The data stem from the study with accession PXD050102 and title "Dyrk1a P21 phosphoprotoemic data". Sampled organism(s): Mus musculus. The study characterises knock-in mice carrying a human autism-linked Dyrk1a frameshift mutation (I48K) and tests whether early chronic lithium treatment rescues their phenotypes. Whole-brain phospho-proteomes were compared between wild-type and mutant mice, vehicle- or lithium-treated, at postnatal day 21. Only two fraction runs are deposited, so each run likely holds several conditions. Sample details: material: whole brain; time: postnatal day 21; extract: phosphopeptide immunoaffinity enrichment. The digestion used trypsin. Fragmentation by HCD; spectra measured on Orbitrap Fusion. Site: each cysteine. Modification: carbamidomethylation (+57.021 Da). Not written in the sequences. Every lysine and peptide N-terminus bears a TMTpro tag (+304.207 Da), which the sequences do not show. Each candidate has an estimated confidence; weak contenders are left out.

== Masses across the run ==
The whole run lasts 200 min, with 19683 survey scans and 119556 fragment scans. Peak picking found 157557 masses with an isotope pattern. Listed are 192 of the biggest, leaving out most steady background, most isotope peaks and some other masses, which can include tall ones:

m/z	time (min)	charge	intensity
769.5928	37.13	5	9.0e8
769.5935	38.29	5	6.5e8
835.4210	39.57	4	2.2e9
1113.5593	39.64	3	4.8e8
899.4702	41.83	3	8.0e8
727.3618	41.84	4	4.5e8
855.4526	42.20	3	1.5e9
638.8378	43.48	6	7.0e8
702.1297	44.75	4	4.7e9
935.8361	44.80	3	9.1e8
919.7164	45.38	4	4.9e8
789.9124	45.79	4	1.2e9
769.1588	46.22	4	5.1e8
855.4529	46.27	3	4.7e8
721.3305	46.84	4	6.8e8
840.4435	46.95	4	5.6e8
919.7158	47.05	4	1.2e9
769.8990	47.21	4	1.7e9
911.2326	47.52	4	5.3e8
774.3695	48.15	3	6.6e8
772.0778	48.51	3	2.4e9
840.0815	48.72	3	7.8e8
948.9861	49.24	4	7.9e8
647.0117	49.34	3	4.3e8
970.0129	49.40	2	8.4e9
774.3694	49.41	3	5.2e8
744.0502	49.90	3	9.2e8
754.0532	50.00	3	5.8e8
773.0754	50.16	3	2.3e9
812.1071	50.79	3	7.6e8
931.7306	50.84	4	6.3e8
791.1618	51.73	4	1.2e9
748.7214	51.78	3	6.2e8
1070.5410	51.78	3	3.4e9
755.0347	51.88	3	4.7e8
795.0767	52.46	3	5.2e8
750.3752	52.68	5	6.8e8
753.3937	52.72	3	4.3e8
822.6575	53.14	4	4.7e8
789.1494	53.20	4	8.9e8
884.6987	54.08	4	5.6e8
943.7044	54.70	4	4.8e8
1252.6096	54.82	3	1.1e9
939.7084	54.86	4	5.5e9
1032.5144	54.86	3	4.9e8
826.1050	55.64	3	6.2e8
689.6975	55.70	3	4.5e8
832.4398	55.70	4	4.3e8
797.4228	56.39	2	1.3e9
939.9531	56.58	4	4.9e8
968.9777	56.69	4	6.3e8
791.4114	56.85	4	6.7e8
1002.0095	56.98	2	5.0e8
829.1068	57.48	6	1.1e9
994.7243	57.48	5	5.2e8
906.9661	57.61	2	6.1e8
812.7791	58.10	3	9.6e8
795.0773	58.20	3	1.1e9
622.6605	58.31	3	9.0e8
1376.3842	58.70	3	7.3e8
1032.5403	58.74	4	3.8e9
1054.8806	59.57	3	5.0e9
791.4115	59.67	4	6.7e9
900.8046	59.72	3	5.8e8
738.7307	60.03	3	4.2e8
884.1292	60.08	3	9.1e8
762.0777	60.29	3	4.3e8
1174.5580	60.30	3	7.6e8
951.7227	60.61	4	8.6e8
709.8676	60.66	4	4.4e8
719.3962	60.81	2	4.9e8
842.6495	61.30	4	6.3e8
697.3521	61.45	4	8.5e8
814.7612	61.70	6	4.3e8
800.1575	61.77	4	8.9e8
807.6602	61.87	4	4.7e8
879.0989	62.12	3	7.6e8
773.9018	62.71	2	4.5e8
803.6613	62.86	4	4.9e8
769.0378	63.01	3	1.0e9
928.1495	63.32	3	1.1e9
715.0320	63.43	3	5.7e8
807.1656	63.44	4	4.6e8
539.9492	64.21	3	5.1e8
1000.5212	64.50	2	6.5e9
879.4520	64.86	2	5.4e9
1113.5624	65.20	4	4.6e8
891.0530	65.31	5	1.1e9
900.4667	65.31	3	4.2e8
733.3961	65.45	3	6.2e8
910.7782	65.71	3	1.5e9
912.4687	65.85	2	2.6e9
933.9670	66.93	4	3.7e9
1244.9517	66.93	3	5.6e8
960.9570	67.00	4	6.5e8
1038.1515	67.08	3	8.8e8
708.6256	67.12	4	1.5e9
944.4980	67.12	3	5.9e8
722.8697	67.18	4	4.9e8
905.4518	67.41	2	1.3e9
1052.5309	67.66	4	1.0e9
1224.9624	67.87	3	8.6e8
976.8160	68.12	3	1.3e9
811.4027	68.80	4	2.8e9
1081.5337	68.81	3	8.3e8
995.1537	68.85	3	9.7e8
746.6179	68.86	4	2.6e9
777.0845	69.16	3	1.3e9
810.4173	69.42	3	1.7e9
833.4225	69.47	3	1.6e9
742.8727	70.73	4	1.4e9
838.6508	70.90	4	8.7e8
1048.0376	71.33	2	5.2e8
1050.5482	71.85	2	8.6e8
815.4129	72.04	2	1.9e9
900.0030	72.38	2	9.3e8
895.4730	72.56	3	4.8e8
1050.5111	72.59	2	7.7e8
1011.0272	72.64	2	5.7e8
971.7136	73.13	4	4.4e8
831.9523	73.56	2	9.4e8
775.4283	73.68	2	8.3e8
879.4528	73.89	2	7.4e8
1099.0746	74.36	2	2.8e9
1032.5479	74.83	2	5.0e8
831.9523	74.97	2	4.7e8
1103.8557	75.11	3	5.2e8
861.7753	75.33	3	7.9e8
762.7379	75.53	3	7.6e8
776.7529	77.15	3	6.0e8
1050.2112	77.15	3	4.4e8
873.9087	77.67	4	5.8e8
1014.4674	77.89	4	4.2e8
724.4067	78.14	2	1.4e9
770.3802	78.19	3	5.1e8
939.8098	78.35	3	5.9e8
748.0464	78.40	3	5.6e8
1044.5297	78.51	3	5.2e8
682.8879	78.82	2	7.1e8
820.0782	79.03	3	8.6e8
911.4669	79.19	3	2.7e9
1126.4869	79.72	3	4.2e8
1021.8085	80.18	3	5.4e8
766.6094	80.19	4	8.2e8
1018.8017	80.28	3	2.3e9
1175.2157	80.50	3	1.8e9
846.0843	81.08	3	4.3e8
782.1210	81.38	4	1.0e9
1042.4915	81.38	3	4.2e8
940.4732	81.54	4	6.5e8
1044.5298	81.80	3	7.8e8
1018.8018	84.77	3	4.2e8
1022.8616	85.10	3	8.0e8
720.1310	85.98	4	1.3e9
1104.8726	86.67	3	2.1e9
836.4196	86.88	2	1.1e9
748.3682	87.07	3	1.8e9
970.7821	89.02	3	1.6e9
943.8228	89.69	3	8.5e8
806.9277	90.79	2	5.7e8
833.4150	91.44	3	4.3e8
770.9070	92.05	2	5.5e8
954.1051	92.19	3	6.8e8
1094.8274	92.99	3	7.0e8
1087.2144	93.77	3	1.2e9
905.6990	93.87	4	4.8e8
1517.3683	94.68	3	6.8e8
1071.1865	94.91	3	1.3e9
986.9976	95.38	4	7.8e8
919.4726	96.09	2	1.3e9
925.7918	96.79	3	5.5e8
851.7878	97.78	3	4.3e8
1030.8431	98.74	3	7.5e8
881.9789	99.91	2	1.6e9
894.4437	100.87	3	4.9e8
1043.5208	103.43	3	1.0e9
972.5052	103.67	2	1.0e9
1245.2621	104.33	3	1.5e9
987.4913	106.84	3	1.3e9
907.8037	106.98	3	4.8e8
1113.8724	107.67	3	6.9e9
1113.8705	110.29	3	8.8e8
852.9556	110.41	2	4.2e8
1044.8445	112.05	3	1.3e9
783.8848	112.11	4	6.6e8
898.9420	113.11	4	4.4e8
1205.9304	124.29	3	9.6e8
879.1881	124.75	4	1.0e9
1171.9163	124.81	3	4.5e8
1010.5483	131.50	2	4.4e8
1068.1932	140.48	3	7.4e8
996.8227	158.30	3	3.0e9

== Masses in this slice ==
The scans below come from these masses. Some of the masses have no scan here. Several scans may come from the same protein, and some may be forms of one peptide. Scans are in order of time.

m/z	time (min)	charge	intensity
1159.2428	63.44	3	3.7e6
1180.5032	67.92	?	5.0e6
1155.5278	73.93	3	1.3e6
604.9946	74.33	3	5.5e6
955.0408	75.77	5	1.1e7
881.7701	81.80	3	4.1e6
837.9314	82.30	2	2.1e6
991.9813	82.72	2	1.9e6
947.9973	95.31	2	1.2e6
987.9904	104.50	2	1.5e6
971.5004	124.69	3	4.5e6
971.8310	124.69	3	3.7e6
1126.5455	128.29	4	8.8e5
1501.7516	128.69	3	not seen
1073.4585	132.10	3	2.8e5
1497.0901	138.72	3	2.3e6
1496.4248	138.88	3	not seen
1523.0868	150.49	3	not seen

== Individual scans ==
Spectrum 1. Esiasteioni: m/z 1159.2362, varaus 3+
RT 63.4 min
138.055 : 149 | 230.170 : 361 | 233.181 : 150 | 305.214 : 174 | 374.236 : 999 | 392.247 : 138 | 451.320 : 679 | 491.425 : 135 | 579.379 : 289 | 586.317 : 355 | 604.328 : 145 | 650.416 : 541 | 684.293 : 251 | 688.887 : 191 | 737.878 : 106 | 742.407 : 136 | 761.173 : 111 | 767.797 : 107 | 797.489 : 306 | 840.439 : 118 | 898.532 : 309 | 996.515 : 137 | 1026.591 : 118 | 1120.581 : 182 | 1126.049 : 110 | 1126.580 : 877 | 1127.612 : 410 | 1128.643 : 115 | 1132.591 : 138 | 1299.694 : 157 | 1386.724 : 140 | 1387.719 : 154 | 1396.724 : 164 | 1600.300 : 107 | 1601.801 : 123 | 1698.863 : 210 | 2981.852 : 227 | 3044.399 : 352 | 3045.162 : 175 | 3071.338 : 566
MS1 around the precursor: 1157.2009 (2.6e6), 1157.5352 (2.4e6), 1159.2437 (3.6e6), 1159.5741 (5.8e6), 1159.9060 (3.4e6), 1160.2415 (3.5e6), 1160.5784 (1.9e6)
Leading candidate: S[Phospho]PDGVSKDESSPSQSGDTQTFAQK
Match confidence: 98%
Could also be: none
Peak annotations:
whole tag	305.214
y1	451.320
y2	579.379
b3-H3PO4	586.317
y3	650.416
b3	684.293
b8-H3PO4++	688.887
b8++	737.878
b5-H3PO4	742.407
y4	797.489
b11-H3PO4++	840.439
y5	898.532
b14-H3PO4++	996.515
y6	1026.591
b17-H3PO4++	1126.049
precursor-H3PO4+++	1126.580
y9	1299.694
y10	1386.724
y21-H2O++	1387.719
y21++	1396.724
y12	1601.801
y13	1698.863

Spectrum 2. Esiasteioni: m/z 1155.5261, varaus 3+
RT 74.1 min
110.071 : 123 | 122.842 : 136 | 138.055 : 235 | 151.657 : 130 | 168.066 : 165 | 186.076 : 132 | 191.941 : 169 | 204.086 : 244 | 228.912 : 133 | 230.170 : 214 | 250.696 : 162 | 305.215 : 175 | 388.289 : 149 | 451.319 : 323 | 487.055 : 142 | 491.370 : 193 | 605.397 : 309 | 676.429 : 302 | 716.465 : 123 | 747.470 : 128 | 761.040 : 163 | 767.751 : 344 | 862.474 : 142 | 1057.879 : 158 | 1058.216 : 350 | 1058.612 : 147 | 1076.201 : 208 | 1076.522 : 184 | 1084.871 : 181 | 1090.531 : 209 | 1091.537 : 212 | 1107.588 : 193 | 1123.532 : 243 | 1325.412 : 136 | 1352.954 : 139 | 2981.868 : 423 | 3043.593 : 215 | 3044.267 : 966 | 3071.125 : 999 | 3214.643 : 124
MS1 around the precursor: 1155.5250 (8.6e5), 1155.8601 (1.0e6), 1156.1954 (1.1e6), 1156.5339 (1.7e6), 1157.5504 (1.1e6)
Leading candidate: unassigned

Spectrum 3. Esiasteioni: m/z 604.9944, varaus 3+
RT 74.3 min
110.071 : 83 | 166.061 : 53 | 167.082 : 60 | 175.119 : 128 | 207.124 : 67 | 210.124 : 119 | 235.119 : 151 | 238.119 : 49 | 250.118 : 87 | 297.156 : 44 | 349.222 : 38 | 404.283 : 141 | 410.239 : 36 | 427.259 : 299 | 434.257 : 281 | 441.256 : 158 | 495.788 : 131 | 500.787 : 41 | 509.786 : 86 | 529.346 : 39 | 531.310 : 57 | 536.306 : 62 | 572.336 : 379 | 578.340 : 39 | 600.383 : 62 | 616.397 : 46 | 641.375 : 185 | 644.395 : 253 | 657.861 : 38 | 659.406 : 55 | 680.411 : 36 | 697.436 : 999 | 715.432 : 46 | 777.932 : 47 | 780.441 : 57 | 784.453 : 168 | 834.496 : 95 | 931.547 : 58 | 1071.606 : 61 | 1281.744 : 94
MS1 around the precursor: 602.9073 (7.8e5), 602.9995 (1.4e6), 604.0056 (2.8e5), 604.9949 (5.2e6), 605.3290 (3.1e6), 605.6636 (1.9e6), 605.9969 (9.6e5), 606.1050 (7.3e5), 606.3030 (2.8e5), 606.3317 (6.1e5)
Leading candidate: EPLAS[Phospho]PHPAQLLR
Match confidence: 99%
Could also be: none
Peak annotations:
imm H	110.071
y1	175.119
int. PH-CO	207.124
int. PH	235.119
int. PAQ	297.156
y6++	349.222
int. PAQL	410.239
b1	434.257
y9-H3PO4++	500.787
b7-H3PO4++	509.786
y4	529.346
b2	531.310
y10-H3PO4++	536.306
precursor-H3PO4+++	572.336
y5	600.383
a3	616.397
y12-H3PO4++	641.375
b3	644.395
b10-H3PO4++	657.861
y6-NH3	680.411
y6	697.436
b4	715.432
b5-H3PO4	784.453
y7	834.496
y8	931.547
y10-H3PO4	1071.606
y12-H3PO4	1281.744

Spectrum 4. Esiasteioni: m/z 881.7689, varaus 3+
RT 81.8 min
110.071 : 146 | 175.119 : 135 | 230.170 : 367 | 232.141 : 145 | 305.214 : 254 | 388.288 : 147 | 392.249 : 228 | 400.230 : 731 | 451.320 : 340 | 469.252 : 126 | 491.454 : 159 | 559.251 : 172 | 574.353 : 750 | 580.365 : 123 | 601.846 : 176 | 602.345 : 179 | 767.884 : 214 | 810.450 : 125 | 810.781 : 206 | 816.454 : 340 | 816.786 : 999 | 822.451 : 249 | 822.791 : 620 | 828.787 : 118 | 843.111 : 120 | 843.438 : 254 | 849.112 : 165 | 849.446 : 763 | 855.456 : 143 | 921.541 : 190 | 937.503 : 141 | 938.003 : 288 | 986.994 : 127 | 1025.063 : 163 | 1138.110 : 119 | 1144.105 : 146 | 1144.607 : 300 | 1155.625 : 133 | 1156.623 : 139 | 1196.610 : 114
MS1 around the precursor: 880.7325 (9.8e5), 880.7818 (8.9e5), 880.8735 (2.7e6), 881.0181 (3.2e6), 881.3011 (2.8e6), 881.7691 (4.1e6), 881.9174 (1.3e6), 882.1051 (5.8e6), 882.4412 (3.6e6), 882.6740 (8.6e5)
Leading candidate: SLS[Phospho]PLSGTTDTKAES[Phospho]PAGR
Match confidence: 80%
Could also be: none
Peak annotations:
y1	175.119
y2	232.141
whole tag	305.214
b1	392.249
y4	400.230
y5-H3PO4	469.252
b3-H3PO4	574.353
y9-H3PO4++	601.846
y9-H3PO4++ 13C	602.345
precursor-H3PO4+++	849.112
y16-H3PO4++	937.503
y16-H3PO4++ 13C	938.003

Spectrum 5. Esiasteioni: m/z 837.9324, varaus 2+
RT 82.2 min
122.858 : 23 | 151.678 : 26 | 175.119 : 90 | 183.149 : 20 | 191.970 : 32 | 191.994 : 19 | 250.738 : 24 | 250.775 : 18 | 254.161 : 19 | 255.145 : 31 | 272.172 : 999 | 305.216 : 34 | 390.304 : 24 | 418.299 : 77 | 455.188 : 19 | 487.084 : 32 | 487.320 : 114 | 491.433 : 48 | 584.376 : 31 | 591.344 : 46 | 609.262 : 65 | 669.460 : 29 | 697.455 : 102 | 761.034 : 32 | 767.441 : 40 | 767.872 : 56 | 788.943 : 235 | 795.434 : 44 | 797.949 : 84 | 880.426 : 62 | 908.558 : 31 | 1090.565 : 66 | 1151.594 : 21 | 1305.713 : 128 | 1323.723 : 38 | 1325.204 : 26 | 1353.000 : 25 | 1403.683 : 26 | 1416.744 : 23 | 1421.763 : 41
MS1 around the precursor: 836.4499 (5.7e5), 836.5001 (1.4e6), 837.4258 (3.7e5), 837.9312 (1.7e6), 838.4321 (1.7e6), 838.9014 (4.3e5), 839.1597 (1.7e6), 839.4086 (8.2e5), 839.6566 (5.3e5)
Leading candidate: LS[Phospho]PLPGGPGAGDPR
Match confidence: 95%
Could also be: none
Peak annotations:
y1	175.119
y2-H2O	254.161
y2-NH3	255.145
y2	272.172
whole tag	305.216
a1	390.304
b1	418.299
b2-H3PO4	487.320
b3-H3PO4	584.376
b4-H3PO4	697.455
a4	767.441
precursor-H3PO4++	788.943
b4	795.434
y10	880.426
b7-H3PO4	908.558
y12	1090.565
b12-H3PO4	1305.713
b12	1403.683

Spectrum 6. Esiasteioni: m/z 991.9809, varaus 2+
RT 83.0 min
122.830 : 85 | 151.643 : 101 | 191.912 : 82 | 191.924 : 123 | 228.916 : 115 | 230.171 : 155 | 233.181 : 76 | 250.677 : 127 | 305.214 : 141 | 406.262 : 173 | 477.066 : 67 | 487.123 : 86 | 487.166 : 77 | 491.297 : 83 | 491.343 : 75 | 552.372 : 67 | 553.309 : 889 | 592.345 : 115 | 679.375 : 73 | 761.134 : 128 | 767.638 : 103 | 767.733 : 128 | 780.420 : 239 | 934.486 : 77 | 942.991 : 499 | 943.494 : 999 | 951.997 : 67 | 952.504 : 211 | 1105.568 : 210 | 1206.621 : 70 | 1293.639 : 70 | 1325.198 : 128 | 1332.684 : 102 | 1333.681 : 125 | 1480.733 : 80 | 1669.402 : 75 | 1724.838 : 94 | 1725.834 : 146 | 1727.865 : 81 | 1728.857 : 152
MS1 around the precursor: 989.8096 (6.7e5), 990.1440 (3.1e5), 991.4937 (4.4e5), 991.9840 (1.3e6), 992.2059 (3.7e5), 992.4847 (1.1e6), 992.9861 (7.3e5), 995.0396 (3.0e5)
Leading candidate: TWSTPEVTGS[Phospho]PPSPR
Match confidence: 90%
Could also be: TWSTPEVT[Phospho]GSPPSPR [5%]
Peak annotations (best match):
whole tag	305.214
b1	406.262
y5	553.309
b2	592.345
b3	679.375
b4	780.420
precursor-H3PO4++	942.991
precursor-H3PO4++ 13C	943.494
b7	1105.568
b8	1206.621
y13-H3PO4	1293.639
b10-H3PO4	1332.684
b10-H3PO4 13C	1333.681

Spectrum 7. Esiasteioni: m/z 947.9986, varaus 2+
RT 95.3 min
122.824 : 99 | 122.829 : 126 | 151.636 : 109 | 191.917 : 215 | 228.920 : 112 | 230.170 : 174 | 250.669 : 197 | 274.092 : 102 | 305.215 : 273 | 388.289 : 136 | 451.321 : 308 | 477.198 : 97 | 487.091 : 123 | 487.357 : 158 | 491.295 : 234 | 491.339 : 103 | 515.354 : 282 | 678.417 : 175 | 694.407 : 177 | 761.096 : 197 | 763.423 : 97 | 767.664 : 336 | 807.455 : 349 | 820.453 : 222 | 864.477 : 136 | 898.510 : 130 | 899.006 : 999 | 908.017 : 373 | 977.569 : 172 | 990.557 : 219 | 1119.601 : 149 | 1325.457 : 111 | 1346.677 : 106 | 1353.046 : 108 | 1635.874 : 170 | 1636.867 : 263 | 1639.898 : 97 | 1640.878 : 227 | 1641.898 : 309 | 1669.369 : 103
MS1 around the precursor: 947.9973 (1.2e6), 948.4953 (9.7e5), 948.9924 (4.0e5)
Leading candidate: PLYEGLGS[Phospho]GGEK
Match confidence: 99%
Could also be: none
Peak annotations:
whole tag	305.215
y1	451.321
a2	487.357
b2	515.354
b3	678.417
y4	694.407
y5-H3PO4	763.423
b4	807.455
y6-H3PO4	820.453
b5	864.477
precursor-H3PO4++	899.006
b6	977.569
y8-H3PO4	990.557
y9-H3PO4	1119.601
b11-H3PO4	1346.677

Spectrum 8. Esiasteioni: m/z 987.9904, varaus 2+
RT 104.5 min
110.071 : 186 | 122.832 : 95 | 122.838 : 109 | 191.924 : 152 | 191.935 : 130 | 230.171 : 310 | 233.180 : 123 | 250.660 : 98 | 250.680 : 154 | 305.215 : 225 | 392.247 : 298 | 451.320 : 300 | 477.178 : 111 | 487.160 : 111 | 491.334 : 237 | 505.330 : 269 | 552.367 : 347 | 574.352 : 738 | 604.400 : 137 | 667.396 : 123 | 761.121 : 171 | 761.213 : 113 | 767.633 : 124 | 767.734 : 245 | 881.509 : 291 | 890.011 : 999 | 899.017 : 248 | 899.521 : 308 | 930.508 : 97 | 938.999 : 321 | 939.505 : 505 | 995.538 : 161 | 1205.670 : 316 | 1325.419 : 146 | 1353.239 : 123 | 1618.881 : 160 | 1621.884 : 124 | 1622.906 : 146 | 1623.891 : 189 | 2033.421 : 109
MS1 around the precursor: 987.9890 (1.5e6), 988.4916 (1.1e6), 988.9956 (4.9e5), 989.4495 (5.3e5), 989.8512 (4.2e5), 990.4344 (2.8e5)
Leading candidate: SLS[Phospho]PLS[Phospho]GTTDTK
Match confidence: 50%
Could also be: SLS[Phospho]PLSGTT[Phospho]DTK [30%]; SLS[Phospho]PLSGT[Phospho]TDTK [15%]
Peak annotations (best match):
whole tag	305.215
b1	392.247
y1	451.320
b2	505.330
y2	552.367
b3-H3PO4	574.352
y3	667.396
precursor-H3PO4++	938.999
precursor-H3PO4++ 13C	939.505
y7-H3PO4	995.538
y9-H3PO4	1205.670

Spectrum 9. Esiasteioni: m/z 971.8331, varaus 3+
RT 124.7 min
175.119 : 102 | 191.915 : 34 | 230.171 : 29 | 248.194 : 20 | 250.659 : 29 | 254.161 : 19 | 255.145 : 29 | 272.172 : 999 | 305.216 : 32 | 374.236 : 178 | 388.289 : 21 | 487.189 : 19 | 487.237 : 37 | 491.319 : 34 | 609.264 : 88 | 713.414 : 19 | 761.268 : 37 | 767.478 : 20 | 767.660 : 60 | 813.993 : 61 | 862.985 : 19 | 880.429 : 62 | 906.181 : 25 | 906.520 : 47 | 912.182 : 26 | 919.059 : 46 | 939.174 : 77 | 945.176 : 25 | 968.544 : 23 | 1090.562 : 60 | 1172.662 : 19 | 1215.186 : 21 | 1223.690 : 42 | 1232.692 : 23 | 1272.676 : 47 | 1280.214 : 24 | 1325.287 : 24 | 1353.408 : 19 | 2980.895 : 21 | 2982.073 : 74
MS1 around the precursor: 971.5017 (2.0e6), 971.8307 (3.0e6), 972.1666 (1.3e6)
Leading candidate: S[Phospho]PLELGEKLS[Phospho]PLPGGPGAGDPR selected as M+1
Match confidence: 90%
Could also be: none
Peak annotations:
y1	175.119
y2-H2O	254.161
y2-NH3	255.145
y2	272.172
whole tag	305.216
b4-H3PO4	713.414
b10-H3PO4++	862.985
y10	880.429
y12	1090.562
y14-H3PO4	1272.676

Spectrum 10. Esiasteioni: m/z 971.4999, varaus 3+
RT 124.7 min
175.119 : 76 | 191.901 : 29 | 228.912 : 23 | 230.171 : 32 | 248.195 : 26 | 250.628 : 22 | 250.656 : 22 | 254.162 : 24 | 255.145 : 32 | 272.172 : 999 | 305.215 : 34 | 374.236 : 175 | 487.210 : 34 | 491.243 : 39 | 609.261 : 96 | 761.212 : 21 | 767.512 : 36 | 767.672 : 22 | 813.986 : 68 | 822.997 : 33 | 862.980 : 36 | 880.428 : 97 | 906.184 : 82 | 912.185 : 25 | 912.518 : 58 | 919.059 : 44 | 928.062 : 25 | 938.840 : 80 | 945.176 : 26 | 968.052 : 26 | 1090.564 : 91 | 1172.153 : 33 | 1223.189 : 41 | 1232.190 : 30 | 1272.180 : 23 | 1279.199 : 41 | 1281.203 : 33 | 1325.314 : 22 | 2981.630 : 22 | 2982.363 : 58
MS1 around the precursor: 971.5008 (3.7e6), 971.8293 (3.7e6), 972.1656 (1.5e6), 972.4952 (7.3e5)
Relative to scan 5, this peptide measures about 1237.63 Da heavier. Recurring here: scan 5's y1, y2, y10 and y12.
Leading candidate: S[Phospho]PLELGEKLS[Phospho]PLPGGPGAGDPR
Match confidence: 60%
Could also be: none
Peak annotations:
y1	175.119
y2-H2O	254.162
y2-NH3	255.145
y2	272.172
whole tag	305.215
b10-H3PO4++	862.980
y10	880.428
precursor-H3PO4+++	938.840
b12-H3PO4++	968.052
y12	1090.564
y21-H3PO4++	1172.153
b20-H3PO4++	1272.180

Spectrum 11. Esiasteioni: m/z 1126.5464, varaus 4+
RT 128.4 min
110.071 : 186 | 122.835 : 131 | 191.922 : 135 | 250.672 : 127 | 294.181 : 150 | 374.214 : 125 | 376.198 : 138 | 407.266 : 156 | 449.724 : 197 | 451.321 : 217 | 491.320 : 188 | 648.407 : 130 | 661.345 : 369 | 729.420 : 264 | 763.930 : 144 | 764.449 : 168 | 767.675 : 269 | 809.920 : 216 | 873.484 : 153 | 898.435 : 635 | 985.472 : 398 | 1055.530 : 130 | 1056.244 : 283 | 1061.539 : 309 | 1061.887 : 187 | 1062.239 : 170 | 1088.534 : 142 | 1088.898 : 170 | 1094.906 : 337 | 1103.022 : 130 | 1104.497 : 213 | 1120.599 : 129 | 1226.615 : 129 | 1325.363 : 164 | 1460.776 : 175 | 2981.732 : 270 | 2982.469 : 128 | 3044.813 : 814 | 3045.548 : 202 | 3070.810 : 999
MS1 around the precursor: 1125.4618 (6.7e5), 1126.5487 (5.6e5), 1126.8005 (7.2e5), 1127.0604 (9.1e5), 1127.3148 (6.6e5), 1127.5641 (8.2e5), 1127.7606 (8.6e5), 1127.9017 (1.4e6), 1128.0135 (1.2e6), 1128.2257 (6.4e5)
Leading candidate: EASS[Phospho]PPTHIQLQEEM[Oxidation]EPVEGPAPPVLIQLSPPNTDAGAR
Match confidence: 40%
Could also be: EAS[Phospho]SPPTHIQLQEEM[Oxidation]EPVEGPAPPVLIQLSPPNTDAGAR [20%]
Peak annotations (best match):
imm H	110.071
int. PPV	294.181
y4	374.214
int. PPVL	407.266
y9++	449.724
int. PPVLIQ	648.407
b4-H3PO4	661.345
y17++	873.484
y9	898.435
y10	985.472
b16++	1104.497
y12	1226.615

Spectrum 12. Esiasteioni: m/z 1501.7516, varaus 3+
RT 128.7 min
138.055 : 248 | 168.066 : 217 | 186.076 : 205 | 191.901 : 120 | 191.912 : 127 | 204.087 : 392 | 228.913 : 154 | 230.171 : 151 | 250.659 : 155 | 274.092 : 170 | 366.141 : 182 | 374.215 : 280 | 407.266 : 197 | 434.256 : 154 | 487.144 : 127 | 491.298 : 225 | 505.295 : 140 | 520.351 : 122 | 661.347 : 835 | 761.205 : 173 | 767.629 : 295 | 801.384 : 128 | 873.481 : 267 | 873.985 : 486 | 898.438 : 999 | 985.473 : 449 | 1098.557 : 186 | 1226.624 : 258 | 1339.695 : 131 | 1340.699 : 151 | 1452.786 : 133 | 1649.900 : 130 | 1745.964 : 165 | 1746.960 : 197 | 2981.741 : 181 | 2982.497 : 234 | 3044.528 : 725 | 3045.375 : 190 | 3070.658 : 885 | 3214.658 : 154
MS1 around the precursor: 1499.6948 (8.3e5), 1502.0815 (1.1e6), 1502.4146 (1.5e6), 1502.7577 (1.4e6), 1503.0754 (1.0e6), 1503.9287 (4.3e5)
Leading candidate: EASS[Phospho]PPTHIQLQEEM[Oxidation]EPVEGPAPPVLIQLSPPNTDAGAR
Match confidence: 75%
Could also be: EAS[Phospho]SPPTHIQLQEEM[Oxidation]EPVEGPAPPVLIQLSPPNTDAGAR [10%]
Peak annotations (best match):
y4	374.215
int. PPVL	407.266
b1	434.256
b2	505.295
int. PPVLI	520.351
b4-H3PO4	661.347
y8	801.384
y17++	873.481
y17++ 13C	873.985
y9	898.438
y10	985.473
y11	1098.557
y12	1226.624
y13	1339.695
y13 13C	1340.699
y14	1452.786
y17	1745.964
y17 13C	1746.960

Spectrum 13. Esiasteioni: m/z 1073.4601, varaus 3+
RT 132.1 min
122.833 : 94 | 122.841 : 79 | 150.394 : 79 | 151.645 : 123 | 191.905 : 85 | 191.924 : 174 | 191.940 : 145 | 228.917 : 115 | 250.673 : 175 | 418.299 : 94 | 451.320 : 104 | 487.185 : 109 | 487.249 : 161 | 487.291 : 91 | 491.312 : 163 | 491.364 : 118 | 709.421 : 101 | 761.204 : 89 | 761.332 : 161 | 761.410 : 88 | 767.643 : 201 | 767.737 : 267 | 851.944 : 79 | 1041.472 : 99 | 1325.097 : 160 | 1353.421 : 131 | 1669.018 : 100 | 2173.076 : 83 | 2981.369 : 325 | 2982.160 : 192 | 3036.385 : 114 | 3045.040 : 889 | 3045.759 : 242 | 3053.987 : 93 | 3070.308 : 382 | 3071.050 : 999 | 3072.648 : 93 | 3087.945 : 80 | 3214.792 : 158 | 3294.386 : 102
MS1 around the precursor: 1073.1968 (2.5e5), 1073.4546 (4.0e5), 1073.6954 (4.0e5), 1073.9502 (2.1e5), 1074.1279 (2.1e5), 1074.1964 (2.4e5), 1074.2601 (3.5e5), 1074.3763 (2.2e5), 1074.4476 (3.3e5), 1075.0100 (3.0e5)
Leading candidate: unassigned

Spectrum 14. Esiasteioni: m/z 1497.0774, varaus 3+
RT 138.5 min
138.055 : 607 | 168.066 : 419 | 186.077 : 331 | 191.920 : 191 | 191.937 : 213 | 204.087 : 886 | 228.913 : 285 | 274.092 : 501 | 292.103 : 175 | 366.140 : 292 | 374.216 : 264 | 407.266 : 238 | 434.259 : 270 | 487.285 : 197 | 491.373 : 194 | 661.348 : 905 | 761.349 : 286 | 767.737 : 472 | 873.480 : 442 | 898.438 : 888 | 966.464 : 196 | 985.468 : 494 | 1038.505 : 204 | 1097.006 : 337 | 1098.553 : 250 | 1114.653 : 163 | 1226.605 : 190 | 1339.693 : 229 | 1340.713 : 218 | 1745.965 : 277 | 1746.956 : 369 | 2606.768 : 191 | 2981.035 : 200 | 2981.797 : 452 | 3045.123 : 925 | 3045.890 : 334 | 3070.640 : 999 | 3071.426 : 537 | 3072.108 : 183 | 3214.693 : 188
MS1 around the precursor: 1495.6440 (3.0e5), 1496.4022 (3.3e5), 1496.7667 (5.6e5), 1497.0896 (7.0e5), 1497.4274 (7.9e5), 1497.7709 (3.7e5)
Leading candidate: EASS[Phospho]PPTHIQLQEEMEPVEGPAPPVLIQLSPPNTDAGAR selected as M+2
Match confidence: 75%
Could also be: EAS[Phospho]SPPTHIQLQEEMEPVEGPAPPVLIQLSPPNTDAGAR selected as M+2 [15%]
Peak annotations (best match):
y4	374.216
int. PPVL	407.266
b1	434.259
b2-H2O	487.285
b4-H3PO4	661.348
y17++	873.480
y9	898.438
b14++	966.464
y10	985.468
y11	1098.553
y12	1226.605
y13	1339.693
y17	1745.965
y17 13C	1746.956

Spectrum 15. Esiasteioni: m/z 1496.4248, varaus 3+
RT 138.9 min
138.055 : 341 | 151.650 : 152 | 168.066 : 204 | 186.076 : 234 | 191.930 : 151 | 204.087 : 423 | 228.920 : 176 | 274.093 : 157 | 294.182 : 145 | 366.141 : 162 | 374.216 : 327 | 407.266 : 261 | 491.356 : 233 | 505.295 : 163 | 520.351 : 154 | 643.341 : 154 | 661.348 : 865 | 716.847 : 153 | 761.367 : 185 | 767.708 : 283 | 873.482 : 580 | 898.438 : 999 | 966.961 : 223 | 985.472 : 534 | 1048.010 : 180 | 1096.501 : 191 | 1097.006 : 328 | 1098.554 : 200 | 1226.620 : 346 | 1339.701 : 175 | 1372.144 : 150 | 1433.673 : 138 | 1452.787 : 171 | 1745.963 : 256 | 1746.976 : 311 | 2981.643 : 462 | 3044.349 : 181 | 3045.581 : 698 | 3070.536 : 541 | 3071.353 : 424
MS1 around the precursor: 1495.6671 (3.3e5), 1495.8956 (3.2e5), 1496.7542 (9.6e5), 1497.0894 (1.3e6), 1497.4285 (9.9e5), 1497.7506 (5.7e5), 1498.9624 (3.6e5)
Leading candidate: EASS[Phospho]PPTHIQLQEEMEPVEGPAPPVLIQLSPPNTDAGAR
Match confidence: 75%
Could also be: EAS[Phospho]SPPTHIQLQEEMEPVEGPAPPVLIQLSPPNTDAGAR [10%]
Peak annotations (best match):
int. PPV	294.182
y4	374.216
int. PPVL	407.266
b2	505.295
int. PPVLI	520.351
b4-H3PO4	661.348
b10++	716.847
y17++	873.482
y9	898.438
y10	985.472
b16++	1096.501
b16++ 13C	1097.006
y11	1098.554
y12	1226.620
y13	1339.701
y14	1452.787
y17	1745.963
y17 13C	1746.976

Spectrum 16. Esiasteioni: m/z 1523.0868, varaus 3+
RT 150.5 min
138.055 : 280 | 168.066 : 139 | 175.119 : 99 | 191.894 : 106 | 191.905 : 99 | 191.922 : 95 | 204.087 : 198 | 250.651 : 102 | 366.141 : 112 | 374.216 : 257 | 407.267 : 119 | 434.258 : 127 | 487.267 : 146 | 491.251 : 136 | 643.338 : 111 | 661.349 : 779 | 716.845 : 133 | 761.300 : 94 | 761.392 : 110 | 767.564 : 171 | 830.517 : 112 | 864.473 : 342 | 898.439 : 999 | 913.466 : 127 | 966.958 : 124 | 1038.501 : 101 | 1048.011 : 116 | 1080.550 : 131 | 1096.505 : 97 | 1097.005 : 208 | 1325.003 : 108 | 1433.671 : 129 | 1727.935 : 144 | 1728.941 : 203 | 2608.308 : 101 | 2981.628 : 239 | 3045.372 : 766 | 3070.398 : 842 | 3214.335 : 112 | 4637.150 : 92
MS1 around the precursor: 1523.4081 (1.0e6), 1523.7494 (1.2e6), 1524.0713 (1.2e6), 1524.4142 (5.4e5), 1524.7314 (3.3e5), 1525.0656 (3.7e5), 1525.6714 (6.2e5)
Leading candidate: EASS[Phospho]PPTHIQLQEEMEPVEGPAPPVLIQLS[Phospho]PPNTDAGAR
Match confidence: 45%
Could also be: EAS[Phospho]SPPTHIQLQEEMEPVEGPAPPVLIQLS[Phospho]PPNTDAGAR [10%]
Peak annotations (best match):
y1	175.119
y4	374.216
int. PPVL	407.267
b1	434.258
b4-H3PO4	661.349
b10++	716.845
y17-H3PO4++	864.473
y9	898.439
y17++	913.466
y11-H3PO4	1080.550
b16++	1096.505
b16++ 13C	1097.005
y17-H3PO4	1727.935
y17-H3PO4 13C	1728.941

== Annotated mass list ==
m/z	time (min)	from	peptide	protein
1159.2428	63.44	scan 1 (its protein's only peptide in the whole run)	S[Phospho]PDGVSKDESSPSQSGDTQTFAQK	Golga4 (rests on one peptide)
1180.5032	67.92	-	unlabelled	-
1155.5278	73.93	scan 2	unlabelled	-
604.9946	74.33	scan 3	EPLAS[Phospho]PHPAQLLR	Acin1
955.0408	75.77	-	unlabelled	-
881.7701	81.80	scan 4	SLS[Phospho]PLSGTTDTKAES[Phospho]PAGR (uncertain)	Acin1, if the peptide is right
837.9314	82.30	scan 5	LS[Phospho]PLPGGPGAGDPR	Nab2
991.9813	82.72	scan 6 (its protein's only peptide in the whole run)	TWSTPEVTGS[Phospho]PPSPR (site uncertain)	Rabepk (rests on one peptide)
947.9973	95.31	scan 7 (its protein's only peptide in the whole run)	PLYEGLGS[Phospho]GGEK	Actr10 (rests on one peptide)
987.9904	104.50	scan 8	SLS[Phospho]PLS[Phospho]GTTDTK (site uncertain)	Acin1
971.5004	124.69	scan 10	S[Phospho]PLELGEKLS[Phospho]PLPGGPGAGDPR (uncertain)	Nab2, if the peptide is right
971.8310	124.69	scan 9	S[Phospho]PLELGEKLS[Phospho]PLPGGPGAGDPR selected as M+1	Nab2
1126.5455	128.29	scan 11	EASS[Phospho]PPTHIQLQEEM[Oxidation]EPVEGPAPPVLIQLSPPNTDAGAR (only a guess)	Acin1, if the peptide is right
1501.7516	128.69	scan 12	EASS[Phospho]PPTHIQLQEEM[Oxidation]EPVEGPAPPVLIQLSPPNTDAGAR (site uncertain)	Acin1
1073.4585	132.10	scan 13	unlabelled	-
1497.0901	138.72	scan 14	EASS[Phospho]PPTHIQLQEEMEPVEGPAPPVLIQLSPPNTDAGAR selected as M+2 (site uncertain)	Acin1
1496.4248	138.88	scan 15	EASS[Phospho]PPTHIQLQEEMEPVEGPAPPVLIQLSPPNTDAGAR (site uncertain)	Acin1
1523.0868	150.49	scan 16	EASS[Phospho]PPTHIQLQEEMEPVEGPAPPVLIQLS[Phospho]PPNTDAGAR (only a guess)	Acin1, if the peptide is right

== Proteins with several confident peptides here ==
- Scans 3, 8, 12, 14 and 15: 3 peptides of Apoptotic chromatin condensation inducer in the nucleus (Acin1, Q9JIX8). These scans cover residues 425-488 of its 1338 residues. Scans 4, 11 and 16 may belong here too.
- Scans 5 and 9: 2 peptides of NGFI-A-binding protein 2 (Nab2, Q61127). These scans cover residues 162-183 of its 525 residues. Scan 10 may belong here too.